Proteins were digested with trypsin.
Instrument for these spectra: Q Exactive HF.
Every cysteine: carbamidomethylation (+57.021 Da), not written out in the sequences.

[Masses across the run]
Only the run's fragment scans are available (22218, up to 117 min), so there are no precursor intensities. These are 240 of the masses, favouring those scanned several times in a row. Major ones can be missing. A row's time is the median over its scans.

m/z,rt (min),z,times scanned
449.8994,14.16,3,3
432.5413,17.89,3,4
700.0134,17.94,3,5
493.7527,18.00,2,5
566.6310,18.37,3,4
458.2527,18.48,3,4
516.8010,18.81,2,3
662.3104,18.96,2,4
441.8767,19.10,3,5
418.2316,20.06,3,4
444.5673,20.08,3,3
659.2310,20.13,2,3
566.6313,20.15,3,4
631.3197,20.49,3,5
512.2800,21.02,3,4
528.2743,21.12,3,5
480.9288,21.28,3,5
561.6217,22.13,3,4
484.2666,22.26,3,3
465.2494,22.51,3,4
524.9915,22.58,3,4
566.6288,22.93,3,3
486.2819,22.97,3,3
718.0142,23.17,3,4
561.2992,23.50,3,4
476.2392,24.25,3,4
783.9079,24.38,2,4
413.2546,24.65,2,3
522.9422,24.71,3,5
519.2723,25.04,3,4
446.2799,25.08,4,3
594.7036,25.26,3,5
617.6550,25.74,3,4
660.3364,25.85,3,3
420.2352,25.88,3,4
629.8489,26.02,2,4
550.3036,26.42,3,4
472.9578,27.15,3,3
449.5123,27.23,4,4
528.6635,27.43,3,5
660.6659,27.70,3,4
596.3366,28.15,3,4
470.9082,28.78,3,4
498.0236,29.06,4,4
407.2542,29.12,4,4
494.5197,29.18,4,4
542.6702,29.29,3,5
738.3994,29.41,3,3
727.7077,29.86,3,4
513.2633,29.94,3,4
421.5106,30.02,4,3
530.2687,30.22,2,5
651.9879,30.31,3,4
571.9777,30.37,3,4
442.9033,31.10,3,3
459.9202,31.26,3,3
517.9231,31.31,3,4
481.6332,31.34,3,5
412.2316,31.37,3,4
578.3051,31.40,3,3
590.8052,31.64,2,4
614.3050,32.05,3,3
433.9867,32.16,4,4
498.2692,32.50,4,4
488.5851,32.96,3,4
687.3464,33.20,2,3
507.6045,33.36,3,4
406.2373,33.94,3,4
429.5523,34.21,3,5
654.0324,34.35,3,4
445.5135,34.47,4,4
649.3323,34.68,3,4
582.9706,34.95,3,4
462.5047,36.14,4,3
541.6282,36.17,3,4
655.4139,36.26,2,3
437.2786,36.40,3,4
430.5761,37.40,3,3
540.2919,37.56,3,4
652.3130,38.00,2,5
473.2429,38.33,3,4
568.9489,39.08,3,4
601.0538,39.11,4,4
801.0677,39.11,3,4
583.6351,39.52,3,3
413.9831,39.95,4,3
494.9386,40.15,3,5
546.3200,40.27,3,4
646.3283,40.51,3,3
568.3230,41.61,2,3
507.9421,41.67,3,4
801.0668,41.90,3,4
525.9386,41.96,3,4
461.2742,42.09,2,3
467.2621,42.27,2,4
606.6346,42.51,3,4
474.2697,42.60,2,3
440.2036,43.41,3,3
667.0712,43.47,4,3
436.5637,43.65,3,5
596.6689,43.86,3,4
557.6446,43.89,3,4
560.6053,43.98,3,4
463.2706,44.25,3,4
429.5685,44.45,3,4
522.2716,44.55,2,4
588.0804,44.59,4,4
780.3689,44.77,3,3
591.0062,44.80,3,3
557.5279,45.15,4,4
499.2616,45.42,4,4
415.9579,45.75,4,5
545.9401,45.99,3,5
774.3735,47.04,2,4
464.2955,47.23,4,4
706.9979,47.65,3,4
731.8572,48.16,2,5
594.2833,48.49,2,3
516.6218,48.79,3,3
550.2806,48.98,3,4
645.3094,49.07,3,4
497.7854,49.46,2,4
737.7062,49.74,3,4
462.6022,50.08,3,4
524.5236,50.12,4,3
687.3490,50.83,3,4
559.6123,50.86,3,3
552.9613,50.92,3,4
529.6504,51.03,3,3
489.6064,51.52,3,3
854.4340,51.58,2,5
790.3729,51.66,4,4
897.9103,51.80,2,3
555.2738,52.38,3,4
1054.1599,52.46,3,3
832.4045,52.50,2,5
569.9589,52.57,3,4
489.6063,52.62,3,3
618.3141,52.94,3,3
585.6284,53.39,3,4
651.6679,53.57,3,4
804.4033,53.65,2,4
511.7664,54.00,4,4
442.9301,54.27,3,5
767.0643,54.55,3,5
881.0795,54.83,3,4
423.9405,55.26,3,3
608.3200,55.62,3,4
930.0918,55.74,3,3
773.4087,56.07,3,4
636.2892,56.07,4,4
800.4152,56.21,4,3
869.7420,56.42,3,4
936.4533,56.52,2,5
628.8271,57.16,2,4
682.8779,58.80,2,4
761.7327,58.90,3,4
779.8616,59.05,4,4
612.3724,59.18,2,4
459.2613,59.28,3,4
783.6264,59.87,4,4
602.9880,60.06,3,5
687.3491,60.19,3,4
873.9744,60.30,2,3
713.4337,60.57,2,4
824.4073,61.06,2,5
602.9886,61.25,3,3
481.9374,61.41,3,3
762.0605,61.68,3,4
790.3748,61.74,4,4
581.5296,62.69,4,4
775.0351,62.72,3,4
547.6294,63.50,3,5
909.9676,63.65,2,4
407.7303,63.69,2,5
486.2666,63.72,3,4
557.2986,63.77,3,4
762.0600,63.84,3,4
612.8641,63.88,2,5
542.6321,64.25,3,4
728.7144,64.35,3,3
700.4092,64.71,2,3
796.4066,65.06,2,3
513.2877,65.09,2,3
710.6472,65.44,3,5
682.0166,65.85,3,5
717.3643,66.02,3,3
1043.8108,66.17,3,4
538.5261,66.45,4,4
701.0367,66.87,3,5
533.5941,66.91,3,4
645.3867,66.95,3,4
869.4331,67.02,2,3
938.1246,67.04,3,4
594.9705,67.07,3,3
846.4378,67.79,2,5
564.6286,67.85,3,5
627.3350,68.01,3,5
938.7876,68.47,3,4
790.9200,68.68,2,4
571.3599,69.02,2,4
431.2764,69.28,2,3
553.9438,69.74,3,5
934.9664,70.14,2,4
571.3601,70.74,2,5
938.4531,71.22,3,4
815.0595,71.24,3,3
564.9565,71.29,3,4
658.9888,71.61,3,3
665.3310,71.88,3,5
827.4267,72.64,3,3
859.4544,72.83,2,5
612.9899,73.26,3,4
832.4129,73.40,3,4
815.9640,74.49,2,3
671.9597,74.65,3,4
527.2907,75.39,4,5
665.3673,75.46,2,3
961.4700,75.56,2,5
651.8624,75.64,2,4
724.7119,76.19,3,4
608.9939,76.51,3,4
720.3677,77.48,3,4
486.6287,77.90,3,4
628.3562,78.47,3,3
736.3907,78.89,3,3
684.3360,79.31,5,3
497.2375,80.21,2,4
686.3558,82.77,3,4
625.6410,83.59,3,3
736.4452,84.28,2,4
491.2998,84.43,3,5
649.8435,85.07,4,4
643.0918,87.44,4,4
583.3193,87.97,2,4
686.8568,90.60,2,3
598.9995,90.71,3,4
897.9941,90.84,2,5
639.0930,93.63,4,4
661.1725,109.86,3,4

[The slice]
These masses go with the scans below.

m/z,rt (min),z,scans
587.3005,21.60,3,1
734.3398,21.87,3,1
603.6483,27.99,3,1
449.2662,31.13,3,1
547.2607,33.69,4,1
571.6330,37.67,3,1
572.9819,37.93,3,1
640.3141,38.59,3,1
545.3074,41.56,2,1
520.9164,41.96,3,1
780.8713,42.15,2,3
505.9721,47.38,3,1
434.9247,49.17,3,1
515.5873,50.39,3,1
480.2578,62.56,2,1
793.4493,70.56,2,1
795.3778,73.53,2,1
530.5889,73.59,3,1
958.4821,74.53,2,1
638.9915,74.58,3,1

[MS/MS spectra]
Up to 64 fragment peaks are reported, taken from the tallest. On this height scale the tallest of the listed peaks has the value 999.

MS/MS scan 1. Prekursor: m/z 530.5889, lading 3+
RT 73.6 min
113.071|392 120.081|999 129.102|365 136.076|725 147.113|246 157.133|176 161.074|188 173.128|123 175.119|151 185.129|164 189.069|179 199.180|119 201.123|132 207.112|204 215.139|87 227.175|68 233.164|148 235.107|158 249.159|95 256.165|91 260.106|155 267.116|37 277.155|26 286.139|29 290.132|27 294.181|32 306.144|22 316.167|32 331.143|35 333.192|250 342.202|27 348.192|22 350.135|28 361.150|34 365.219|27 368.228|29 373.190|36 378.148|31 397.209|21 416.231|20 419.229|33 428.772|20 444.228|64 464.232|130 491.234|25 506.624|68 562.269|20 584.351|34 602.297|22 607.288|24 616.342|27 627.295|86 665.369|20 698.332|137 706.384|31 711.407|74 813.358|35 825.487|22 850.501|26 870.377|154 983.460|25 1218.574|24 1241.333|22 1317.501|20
First choice: GMALAYLGDAYMWK (confidence 99%)
Labelled peaks:
  147.113 y1
  333.192 y2
  464.232 y3
  627.295 y4
  698.332 y5
  813.358 y6
  870.377 y7
  983.460 y8
  189.069 b2
  260.106 b3
  373.190 b4
  444.228 b5
  607.288 b6
  129.102 y1-H2O
  316.167 y2-NH3
  161.074 a2
  416.231 a5
  256.165 internal-ALA
  286.139 internal-LGD
  348.192 internal-LAY
  350.135 internal-DAY
  419.229 internal-ALAY
  136.076 imm(Y)

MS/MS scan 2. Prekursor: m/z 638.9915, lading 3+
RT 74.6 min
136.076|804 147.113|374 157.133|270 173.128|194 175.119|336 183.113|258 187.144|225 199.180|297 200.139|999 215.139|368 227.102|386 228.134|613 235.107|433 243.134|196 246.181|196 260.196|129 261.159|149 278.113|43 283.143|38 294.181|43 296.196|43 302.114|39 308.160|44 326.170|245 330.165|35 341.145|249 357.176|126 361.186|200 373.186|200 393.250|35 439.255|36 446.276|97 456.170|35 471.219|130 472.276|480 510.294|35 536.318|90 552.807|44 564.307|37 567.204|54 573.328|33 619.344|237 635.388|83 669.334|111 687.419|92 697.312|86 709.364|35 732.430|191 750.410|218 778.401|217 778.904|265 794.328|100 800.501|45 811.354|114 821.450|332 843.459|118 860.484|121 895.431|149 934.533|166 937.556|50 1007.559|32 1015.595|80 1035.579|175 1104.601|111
First choice: NLGADPENPFQIFPEVK (confidence 99%)
Labelled peaks:
  147.113 y1
  246.181 y2
  472.276 y4
  619.344 y5
  732.430 y6
  860.484 y7
  1007.559 y8
  1104.601 y9
  552.807 y9(2+)
  228.134 b2
  471.219 b5
  697.312 b7
  811.354 b8
  843.459 y7-NH3
  794.328 b8-NH3
  200.139 a2
  308.160 internal-PEV-H2O
  326.170 internal-PEV
  341.145 internal-PEN
  357.176 internal-LGAD
  373.186 internal-PFQ
  456.170 internal-DPEN

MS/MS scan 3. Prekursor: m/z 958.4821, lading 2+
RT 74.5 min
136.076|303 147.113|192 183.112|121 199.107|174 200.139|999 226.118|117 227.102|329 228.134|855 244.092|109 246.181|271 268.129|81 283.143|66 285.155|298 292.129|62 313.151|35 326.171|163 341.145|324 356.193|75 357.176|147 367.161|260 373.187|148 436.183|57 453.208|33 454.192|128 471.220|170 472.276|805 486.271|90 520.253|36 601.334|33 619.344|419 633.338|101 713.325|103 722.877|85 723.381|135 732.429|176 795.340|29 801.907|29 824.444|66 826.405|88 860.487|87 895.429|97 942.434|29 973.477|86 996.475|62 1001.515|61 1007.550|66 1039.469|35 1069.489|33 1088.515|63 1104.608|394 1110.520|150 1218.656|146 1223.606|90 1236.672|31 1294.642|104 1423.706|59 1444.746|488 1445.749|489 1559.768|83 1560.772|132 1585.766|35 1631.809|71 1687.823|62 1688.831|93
First choice: NLGADPENPFQIFPEVK at M+1 (confidence 90%)
Labelled peaks:
  147.113 y1
  246.181 y2
  472.276 y4
  619.344 y5
  732.429 y6
  860.487 y7
  1007.550 y8
  1104.608 y9
  1218.656 y10
  1444.746 y12
  722.877 y12(2+)
  1559.768 y13
  1687.823 y15
  228.134 b2
  285.155 b3
  356.193 b4
  471.220 b5
  601.334 y5-H2O
  268.129 b3-NH3
  453.208 b5-H2O
  454.192 b5-NH3
  200.139 a2
  199.107 internal-PE-CO
  227.102 internal-PE
  244.092 internal-EN
  326.171 internal-PEV
  341.145 internal-PEN
  357.176 internal-LGAD
  373.187 internal-PFQ
  486.271 internal-PFQI
  633.338 internal-PFQIF
  713.325 internal-PENPFQ
  723.381 y12(2+)+i
  1445.749 y12+i
  1560.772 y13+i
  1688.831 y15+i

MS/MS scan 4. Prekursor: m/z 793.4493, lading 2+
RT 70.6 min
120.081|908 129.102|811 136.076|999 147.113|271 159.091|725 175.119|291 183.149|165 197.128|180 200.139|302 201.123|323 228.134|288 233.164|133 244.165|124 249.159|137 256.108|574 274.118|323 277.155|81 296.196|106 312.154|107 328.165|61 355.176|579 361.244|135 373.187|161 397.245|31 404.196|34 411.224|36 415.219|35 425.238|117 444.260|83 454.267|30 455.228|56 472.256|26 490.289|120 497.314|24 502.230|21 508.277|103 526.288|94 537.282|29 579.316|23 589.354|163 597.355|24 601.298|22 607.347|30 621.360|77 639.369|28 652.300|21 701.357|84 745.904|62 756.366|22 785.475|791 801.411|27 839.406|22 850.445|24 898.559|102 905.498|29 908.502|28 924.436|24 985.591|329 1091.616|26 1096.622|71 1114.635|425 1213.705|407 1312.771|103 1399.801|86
First choice: WSVVESLPVVETIK (confidence 99%)
Labelled peaks:
  147.113 y1
  361.244 y3
  490.289 y4
  589.354 y5
  785.475 y7
  898.559 y8
  985.591 y9
  1114.635 y10
  1213.705 y11
  1312.771 y12
  1399.801 y13
  274.118 b2
  373.187 b3
  472.256 b4
  601.298 b5
  801.411 b7
  129.102 y1-H2O
  256.108 b2-H2O
  355.176 b3-H2O
  444.260 a4
  197.128 internal-PV
  201.123 internal-SL
  296.196 internal-PVV
  397.245 internal-SLPV
  415.219 internal-SVVE
  425.238 internal-PVVE
  526.288 internal-PVVET
  639.369 internal-PVVETI
  159.091 imm(W)

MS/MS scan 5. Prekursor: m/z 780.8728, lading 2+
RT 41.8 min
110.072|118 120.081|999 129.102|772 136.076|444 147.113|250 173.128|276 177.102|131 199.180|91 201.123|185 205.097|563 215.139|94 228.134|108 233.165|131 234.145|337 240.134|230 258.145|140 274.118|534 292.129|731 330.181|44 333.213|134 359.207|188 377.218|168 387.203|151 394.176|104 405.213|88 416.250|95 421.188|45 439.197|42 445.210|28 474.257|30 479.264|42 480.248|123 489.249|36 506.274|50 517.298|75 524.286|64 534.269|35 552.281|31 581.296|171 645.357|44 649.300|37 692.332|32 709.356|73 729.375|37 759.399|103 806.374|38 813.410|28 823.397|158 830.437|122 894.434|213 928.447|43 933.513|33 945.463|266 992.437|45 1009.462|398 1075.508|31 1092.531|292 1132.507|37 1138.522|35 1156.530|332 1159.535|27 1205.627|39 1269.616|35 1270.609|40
First choice: FGSLFDANQTM(+15.99)VSK (confidence 99%)
Labelled peaks:
  147.113 y1
  234.145 y2
  333.213 y3
  480.248 y4
  581.296 y5
  709.356 y6
  823.397 y7
  894.434 y8
  1009.462 y9
  1156.530 y10
  1269.616 y11
  205.097 b2
  292.129 b3
  405.213 b4
  552.281 b5
  129.102 y1-H2O
  416.250 y4-CH4SO
  517.298 y5-CH4SO
  645.357 y6-CH4SO
  692.332 y6-NH3
  759.399 y7-CH4SO
  806.374 y7-NH3
  830.437 y8-CH4SO
  945.463 y9-CH4SO
  992.437 y9-NH3
  1092.531 y10-CH4SO
  1138.522 y10-H2O
  274.118 b3-H2O
  387.203 b4-H2O
  534.269 b5-H2O
  649.300 b6-H2O
  177.102 a2
  377.218 a4
  524.286 a5
  173.128 internal-SL-CO
  201.123 internal-SL
  240.134 internal-GSL-H2O
  258.145 internal-GSL
  120.081 imm(F)
  1270.609 y11+i

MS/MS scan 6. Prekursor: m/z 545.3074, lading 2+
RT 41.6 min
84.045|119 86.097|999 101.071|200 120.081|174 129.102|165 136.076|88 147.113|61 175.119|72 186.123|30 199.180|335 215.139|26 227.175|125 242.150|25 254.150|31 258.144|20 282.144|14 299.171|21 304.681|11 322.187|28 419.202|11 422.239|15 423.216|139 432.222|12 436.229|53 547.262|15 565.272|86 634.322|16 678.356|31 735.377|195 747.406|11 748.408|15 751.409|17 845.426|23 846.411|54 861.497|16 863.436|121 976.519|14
First choice: LLQGIENFR (confidence 99%)
Labelled peaks:
  175.119 y1
  322.187 y2
  436.229 y3
  565.272 y4
  678.356 y5
  735.377 y6
  863.436 y7
  432.222 y7(2+)
  976.519 y8
  227.175 b2
  419.202 y3-NH3
  547.262 y4-H2O
  845.426 y7-H2O
  846.411 y7-NH3
  423.216 y7-H2O(2+)
  199.180 a2
  242.150 internal-LQ
  299.171 internal-LQG
  84.045 imm(E-H2O)
  86.097 imm(L/I)
  101.071 imm(Q)
  120.081 imm(F)

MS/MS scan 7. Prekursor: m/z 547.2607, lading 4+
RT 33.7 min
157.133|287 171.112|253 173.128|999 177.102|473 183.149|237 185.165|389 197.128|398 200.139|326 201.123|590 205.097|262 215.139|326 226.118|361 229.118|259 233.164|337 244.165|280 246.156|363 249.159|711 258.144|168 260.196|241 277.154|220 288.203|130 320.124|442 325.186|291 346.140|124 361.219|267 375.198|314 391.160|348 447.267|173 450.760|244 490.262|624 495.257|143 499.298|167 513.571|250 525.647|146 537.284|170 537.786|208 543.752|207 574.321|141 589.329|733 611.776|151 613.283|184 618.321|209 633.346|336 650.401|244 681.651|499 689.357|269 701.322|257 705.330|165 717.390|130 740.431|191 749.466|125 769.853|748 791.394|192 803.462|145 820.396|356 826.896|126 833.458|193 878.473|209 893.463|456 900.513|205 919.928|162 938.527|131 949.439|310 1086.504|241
First choice: AAGFDAIHDTVHEMAKDEAR at M+2 (confidence 99%)
Labelled peaks:
  246.156 y2
  375.198 y3
  618.321 y5
  689.357 y6
  820.396 y7
  949.439 y8
  1086.504 y9
  543.752 y9(2+)
  701.322 y12(2+)
  769.853 y13(2+)
  513.571 y13(3+)
  613.283 y16(3+)

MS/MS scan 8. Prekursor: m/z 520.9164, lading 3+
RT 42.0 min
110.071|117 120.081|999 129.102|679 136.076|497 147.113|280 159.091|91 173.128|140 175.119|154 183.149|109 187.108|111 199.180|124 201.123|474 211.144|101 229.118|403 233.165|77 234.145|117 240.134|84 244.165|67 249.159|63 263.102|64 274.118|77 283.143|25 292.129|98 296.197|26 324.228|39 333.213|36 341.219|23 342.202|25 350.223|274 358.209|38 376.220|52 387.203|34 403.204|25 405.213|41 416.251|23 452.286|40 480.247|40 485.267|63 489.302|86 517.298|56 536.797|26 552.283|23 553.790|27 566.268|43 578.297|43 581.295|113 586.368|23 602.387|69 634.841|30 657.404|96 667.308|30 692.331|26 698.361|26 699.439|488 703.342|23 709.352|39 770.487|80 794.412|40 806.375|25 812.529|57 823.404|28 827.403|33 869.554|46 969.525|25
The same neutral mass as scan 5, at another charge and at about the same time. The peaks in common include that scan's b5, y1, y2, y3, y4, y5, y6 and y7.
First choice: FGSLFDANQTM(+15.99)VSK (confidence 99%)
Labelled peaks:
  147.113 y1
  234.145 y2
  333.213 y3
  480.247 y4
  581.295 y5
  709.352 y6
  823.404 y7
  292.129 b3
  405.213 b4
  552.283 b5
  667.308 b6
  129.102 y1-H2O
  416.251 y4-CH4SO
  517.298 y5-CH4SO
  692.331 y6-NH3
  806.375 y7-NH3
  274.118 b3-H2O
  387.203 b4-H2O
  120.081 imm(F)

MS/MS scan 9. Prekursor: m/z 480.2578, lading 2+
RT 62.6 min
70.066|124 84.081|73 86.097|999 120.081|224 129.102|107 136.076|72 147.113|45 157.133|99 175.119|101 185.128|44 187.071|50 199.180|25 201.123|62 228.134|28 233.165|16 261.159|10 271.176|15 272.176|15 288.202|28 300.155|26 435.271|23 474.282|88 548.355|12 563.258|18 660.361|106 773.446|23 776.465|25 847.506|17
First choice: ADIWWLR (confidence 99%)
Labelled peaks:
  175.119 y1
  288.202 y2
  474.282 y3
  660.361 y4
  773.446 y5
  187.071 b2
  300.155 b3
  271.176 y2-NH3
  86.097 imm(L/I)

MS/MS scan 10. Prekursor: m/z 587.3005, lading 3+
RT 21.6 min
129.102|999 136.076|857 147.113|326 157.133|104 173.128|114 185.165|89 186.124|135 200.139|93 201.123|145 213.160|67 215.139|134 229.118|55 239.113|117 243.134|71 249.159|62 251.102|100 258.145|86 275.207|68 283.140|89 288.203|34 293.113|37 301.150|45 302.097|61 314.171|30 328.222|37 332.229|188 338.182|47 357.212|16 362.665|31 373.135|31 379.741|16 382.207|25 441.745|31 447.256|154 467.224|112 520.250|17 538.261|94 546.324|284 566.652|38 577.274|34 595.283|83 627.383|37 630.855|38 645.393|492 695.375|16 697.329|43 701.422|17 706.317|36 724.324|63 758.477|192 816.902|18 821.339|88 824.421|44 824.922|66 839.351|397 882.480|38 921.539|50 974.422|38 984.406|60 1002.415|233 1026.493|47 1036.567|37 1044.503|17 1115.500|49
First choice: HTVEAGEDYIVVDGKK (confidence 99%)
Labelled peaks:
  147.113 y1
  275.207 y2
  332.229 y3
  447.256 y4
  546.324 y5
  645.393 y6
  758.477 y7
  379.741 y7(2+)
  921.539 y8
  1036.567 y9
  239.113 b2
  338.182 b3
  467.224 b4
  538.261 b5
  595.283 b6
  724.324 b7
  362.665 b7(2+)
  839.351 b8
  1002.415 b9
  1115.500 b10
  129.102 y1-H2O
  627.383 y6-H2O
  520.250 b5-H2O
  577.274 b6-H2O
  706.317 b7-H2O
  821.339 b8-H2O
  984.406 b9-H2O
  974.422 a9
  173.128 internal-TV-CO
  185.165 internal-IV-CO
  186.124 internal-GK
  201.123 internal-TV
  213.160 internal-IV
  229.118 internal-VE
  301.150 internal-DGK
  302.097 internal-GED
  314.171 internal-VVD
  373.135 internal-AGED
  136.076 imm(Y)

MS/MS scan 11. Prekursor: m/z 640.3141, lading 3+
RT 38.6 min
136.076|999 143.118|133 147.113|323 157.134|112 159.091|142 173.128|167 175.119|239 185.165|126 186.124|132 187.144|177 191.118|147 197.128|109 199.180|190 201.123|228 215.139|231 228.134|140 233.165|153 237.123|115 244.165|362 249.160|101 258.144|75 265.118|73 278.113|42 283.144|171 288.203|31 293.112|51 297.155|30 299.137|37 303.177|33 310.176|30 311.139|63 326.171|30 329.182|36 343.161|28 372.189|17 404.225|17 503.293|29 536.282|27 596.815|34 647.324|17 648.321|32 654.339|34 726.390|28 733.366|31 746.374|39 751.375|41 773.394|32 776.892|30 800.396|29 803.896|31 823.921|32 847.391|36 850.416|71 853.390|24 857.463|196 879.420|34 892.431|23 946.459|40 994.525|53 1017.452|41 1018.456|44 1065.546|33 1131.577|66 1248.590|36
First choice: AFTYENPTHPITQGWR at M+1 (confidence 70%) or something else (confidence 30%)
Labelled peaks:
  175.119 y1
  647.324 y5
  857.463 y7
  994.525 y8
  596.815 y10(2+)
  850.416 y14(2+)
  191.118 a2
  136.076 imm(Y)
  159.091 imm(W)

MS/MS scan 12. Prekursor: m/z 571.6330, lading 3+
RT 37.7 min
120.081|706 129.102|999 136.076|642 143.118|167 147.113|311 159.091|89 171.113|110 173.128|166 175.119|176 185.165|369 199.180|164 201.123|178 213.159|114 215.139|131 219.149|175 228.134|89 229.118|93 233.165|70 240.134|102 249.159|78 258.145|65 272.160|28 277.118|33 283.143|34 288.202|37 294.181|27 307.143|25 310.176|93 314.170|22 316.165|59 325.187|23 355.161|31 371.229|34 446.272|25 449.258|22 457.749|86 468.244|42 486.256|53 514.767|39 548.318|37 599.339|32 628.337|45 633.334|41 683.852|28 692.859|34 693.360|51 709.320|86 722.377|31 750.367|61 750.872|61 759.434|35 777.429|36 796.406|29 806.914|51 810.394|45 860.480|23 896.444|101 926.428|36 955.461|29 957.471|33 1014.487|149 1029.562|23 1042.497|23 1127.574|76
First choice: VLDEKLGFTGENVYK at M+1 (confidence 99%)
Labelled peaks:
  147.113 y1
  310.176 y2
  810.394 y7
  957.471 y8
  1014.487 y9
  1127.574 y10
  628.337 y11(2+)
  692.859 y12(2+)
  750.367 y13(2+)
  806.914 y14(2+)
  213.159 b2
  129.102 y1-H2O
  683.852 y12-H2O(2+)
  185.165 a2
  143.118 internal-LG-CO
  171.113 internal-LG
  201.123 internal-LD-CO
  229.118 internal-LD
  240.134 internal-EK-H2O
  258.145 internal-EK
  371.229 internal-EKL
  486.256 internal-LDEK
  120.081 imm(F)
  136.076 imm(Y)
  693.360 y12(2+)+i
  750.872 y13(2+)+i

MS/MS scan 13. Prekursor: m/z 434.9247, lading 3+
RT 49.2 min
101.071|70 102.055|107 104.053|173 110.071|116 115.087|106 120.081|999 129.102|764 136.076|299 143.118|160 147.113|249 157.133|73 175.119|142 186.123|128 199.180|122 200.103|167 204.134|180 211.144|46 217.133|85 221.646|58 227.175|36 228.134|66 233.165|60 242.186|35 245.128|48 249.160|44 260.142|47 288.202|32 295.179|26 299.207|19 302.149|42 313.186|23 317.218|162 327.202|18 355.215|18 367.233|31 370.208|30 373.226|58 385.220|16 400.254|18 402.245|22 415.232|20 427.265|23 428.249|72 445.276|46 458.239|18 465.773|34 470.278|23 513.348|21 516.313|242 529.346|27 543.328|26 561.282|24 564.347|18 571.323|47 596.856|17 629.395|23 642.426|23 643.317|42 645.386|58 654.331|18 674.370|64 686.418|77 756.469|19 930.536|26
First choice: MKIPFGIAQIGK (confidence 99%)
Labelled peaks:
  147.113 y1
  204.134 y2
  317.218 y3
  445.276 y4
  516.313 y5
  629.395 y6
  686.418 y7
  930.536 y9
  465.773 y9(2+)
  260.142 b2
  373.226 b3
  470.278 b4
  674.370 b6
  129.102 y1-H2O
  186.123 y2-H2O
  299.207 y3-H2O
  427.265 y4-H2O
  428.249 y4-NH3
  355.215 b3-H2O
  385.220 b7-H2O(2+)
  200.103 internal-AQ
  211.144 internal-IP
  217.133 internal-PF-CO
  242.186 internal-KI
  245.128 internal-PF
  302.149 internal-PFG
  313.186 internal-IAQ
  370.208 internal-GIAQ
  415.232 internal-IPFG
  101.071 imm(Q)
  104.053 imm(M)
  120.081 imm(F)

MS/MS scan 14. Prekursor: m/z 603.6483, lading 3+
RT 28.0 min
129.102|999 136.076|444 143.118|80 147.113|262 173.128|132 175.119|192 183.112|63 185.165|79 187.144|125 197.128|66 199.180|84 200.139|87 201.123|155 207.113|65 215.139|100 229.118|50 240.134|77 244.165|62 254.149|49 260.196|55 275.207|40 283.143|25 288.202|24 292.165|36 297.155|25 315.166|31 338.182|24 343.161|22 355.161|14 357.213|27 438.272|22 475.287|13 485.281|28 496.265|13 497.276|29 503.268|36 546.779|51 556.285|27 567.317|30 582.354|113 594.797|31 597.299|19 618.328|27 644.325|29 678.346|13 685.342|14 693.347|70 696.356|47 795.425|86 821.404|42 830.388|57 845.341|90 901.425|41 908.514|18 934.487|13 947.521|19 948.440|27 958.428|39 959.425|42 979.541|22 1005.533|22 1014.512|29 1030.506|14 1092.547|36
First choice: KVTDAEADALVEEYKK (confidence 99%)
Labelled peaks:
  147.113 y1
  275.207 y2
  438.272 y3
  567.317 y4
  696.356 y5
  795.425 y6
  908.514 y7
  979.541 y8
  644.325 b6
  830.388 b8
  901.425 b9
  1014.512 b10
  129.102 y1-H2O
  678.346 y5-H2O
  497.276 b5-H2O
  136.076 imm(Y)

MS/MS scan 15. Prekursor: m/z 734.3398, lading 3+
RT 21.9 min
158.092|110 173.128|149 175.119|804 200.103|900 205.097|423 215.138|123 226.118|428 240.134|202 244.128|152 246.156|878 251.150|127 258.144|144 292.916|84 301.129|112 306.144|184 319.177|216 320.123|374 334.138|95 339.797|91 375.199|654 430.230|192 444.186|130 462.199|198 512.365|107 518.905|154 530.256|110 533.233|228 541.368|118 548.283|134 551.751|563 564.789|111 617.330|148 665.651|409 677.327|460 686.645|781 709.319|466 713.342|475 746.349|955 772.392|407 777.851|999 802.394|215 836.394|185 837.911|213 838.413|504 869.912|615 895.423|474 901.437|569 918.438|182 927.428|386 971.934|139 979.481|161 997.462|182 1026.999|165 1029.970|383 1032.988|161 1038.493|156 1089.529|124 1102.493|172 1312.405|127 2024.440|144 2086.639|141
First choice: AAGFDAIHDTVHEM(+15.99)AKDEAR at M+1 (confidence 99%)
Labelled peaks:
  175.119 y1
  246.156 y2
  375.199 y3
  836.394 y7
  1102.493 y9
  551.751 y9(2+)
  709.319 y12(2+)
  777.851 y13(2+)
  869.912 y15(2+)
  927.428 y16(2+)
  686.645 y18(3+)
  200.103 b3
  462.199 b5
  533.233 b6
  158.092 y1-NH3
  772.392 y7-CH4SO
  901.437 y8-CH4SO
  1038.493 y9-CH4SO
  677.327 y12-CH4SO(2+)
  837.911 y15-CH4SO(2+)
  895.423 y16-CH4SO(2+)
  444.186 b5-H2O
  320.123 internal-GFD
  334.138 internal-FDA
  838.413 y15-CH4SO(2+)+i

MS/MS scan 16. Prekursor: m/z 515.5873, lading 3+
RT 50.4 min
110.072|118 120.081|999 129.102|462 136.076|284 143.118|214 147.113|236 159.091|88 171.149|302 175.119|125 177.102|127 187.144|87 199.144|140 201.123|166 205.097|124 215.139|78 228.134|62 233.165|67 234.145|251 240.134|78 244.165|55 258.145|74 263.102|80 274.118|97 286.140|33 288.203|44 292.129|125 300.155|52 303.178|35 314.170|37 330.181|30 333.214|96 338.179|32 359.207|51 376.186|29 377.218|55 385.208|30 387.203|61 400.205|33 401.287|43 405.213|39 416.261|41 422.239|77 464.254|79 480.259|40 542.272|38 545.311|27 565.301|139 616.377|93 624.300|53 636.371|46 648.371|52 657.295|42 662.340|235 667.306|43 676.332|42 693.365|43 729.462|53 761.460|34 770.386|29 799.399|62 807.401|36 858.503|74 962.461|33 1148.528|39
Compared with scan 8, the neutral mass is about 15.99 Da lighter. Shared peaks include scan 8's b3, b4, b6, y1, y2 and y3. Moved by the same mass: that scan's y4 to 464.254, y5 to 565.301, y6 to 693.365, y7 to 807.401.
First choice: FGSLFDANQTMVSK (confidence 99%)
Labelled peaks:
  147.113 y1
  234.145 y2
  333.214 y3
  464.254 y4
  565.301 y5
  693.365 y6
  807.401 y7
  205.097 b2
  292.129 b3
  405.213 b4
  667.306 b6
  129.102 y1-H2O
  676.332 y6-NH3
  338.179 y6-H2O(2+)
  274.118 b3-H2O
  387.203 b4-H2O
  177.102 a2
  377.218 a4
  240.134 internal-GSL-H2O
  258.145 internal-GSL
  376.186 internal-LFD
  120.081 imm(F)

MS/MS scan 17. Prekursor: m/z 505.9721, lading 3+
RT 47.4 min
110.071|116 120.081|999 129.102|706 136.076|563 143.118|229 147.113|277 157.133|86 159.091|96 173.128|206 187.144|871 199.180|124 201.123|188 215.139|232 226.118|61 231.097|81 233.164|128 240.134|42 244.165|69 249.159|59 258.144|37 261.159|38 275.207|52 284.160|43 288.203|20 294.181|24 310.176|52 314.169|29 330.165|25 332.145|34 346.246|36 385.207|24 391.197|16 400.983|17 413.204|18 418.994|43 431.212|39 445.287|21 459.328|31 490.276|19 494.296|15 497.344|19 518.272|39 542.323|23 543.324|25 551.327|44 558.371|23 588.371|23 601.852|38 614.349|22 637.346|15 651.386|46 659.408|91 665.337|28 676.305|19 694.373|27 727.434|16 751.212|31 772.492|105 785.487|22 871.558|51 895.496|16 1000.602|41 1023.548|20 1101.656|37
First choice: TIVTTEVIAEIAKK (confidence 99%)
Labelled peaks:
  147.113 y1
  275.207 y2
  346.246 y3
  459.328 y4
  588.371 y5
  659.408 y6
  772.492 y7
  871.558 y8
  1000.602 y9
  1101.656 y10
  551.327 y10(2+)
  601.852 y11(2+)
  651.386 y12(2+)
  215.139 b2
  129.102 y1-H2O
  542.323 y10-H2O(2+)
  187.144 a2
  314.169 internal-IAE
  330.165 internal-TEV
  332.145 internal-TTE
  385.207 internal-AEIA
  431.212 internal-VTTE

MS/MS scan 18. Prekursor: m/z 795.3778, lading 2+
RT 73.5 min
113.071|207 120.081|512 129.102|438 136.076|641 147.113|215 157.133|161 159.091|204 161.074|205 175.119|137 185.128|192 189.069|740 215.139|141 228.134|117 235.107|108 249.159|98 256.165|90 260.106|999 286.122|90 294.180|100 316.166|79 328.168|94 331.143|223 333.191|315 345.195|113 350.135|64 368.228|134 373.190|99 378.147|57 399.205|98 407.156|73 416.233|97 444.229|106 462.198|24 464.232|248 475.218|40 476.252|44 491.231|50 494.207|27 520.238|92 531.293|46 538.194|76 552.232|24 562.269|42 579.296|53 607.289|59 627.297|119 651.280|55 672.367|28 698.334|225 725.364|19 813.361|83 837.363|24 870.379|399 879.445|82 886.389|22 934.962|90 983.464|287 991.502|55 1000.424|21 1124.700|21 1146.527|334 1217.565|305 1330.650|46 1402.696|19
Same neutral mass as scan 1, at another charge and at about the same time. Recurring here: that scan's y1, y2, y3, y4, y5, y6, y7 and y8.
First choice: GMALAYLGDAYMWK (confidence 99%)
Labelled peaks:
  147.113 y1
  333.191 y2
  464.232 y3
  627.297 y4
  698.334 y5
  813.361 y6
  870.379 y7
  983.464 y8
  1146.527 y9
  1217.565 y10
  1330.650 y11
  189.069 b2
  260.106 b3
  373.190 b4
  444.229 b5
  607.289 b6
  129.102 y1-H2O
  316.166 y2-NH3
  161.074 a2
  345.195 a4
  416.233 a5
  579.296 a6
  157.133 internal-AL-CO
  185.128 internal-AL
  235.107 internal-AY
  256.165 internal-ALA
  350.135 internal-DAY
  407.156 internal-GDAY
  136.076 imm(Y)
  159.091 imm(W)

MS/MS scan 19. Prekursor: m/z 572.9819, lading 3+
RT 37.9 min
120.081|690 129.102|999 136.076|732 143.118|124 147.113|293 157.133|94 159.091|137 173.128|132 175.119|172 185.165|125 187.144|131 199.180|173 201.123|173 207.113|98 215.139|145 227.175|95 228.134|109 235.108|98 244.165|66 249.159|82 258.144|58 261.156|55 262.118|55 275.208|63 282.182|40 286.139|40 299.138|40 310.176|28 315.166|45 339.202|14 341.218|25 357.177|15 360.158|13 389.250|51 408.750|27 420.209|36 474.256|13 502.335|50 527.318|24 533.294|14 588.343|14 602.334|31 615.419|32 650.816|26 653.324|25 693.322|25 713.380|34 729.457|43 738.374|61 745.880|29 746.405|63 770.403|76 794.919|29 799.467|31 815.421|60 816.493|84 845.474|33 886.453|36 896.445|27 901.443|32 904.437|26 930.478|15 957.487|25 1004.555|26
First choice: KLGLDADGMSNLLNKK (confidence 99%)
Labelled peaks:
  147.113 y1
  275.208 y2
  389.250 y3
  502.335 y4
  615.419 y5
  729.457 y6
  816.493 y7
  408.750 y7(2+)
  1004.555 y9
  653.324 y12(2+)
  738.374 y14(2+)
  794.919 y15(2+)
  527.318 b5
  713.380 b7
  770.403 b8
  901.443 b9
  129.102 y1-H2O
  799.467 y7-NH3
  282.182 b3-NH3

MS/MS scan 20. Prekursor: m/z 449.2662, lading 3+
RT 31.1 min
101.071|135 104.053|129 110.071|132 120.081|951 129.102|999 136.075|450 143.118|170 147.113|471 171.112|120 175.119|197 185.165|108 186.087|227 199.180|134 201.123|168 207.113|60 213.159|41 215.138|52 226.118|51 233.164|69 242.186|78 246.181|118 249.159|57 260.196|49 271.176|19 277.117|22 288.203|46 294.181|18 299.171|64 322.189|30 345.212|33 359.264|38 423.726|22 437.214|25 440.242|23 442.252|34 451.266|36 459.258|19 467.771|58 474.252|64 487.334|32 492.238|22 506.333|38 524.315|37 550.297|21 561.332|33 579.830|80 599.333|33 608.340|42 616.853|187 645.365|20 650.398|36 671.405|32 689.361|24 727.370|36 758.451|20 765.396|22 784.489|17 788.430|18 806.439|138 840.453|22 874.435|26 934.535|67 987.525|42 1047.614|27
First choice: LGQLKGNEFLVK (confidence 99%)
Labelled peaks:
  147.113 y1
  246.181 y2
  359.264 y3
  506.333 y4
  806.439 y7
  934.535 y8
  467.771 y8(2+)
  1047.614 y9
  524.315 y9(2+)
  616.853 y11(2+)
  171.112 b2
  299.171 b3
  840.453 b8
  987.525 b9
  129.102 y1-H2O
  788.430 y7-H2O
  459.258 y8-NH3(2+)
  579.830 y10-NH3(2+)
  608.340 y11-NH3(2+)
  143.118 a2
  271.176 a3
  185.165 internal-LV-CO
  186.087 internal-GQ
  213.159 internal-LV
  242.186 internal-LK
  277.117 internal-EF
  101.071 imm(Q)
  120.081 imm(F)

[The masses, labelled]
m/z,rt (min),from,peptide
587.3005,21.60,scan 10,HTVEAGEDYIVVDGKK
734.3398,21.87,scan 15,AAGFDAIHDTVHEM(+15.99)AKDEAR at M+1
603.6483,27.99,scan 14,KVTDAEADALVEEYKK
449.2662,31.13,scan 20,LGQLKGNEFLVK
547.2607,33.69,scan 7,AAGFDAIHDTVHEMAKDEAR at M+2
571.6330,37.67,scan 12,VLDEKLGFTGENVYK at M+1
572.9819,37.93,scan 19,KLGLDADGMSNLLNKK
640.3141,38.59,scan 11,AFTYENPTHPITQGWR at M+1 (uncertain)
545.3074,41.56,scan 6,LLQGIENFR
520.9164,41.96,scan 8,FGSLFDANQTM(+15.99)VSK
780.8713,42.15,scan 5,FGSLFDANQTM(+15.99)VSK
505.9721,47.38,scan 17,TIVTTEVIAEIAKK
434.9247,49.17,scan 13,MKIPFGIAQIGK
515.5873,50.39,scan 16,FGSLFDANQTMVSK
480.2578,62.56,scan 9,ADIWWLR
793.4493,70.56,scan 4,WSVVESLPVVETIK
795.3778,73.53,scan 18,GMALAYLGDAYMWK
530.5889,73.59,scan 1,GMALAYLGDAYMWK
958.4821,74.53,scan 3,NLGADPENPFQIFPEVK at M+1
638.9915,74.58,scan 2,NLGADPENPFQIFPEVK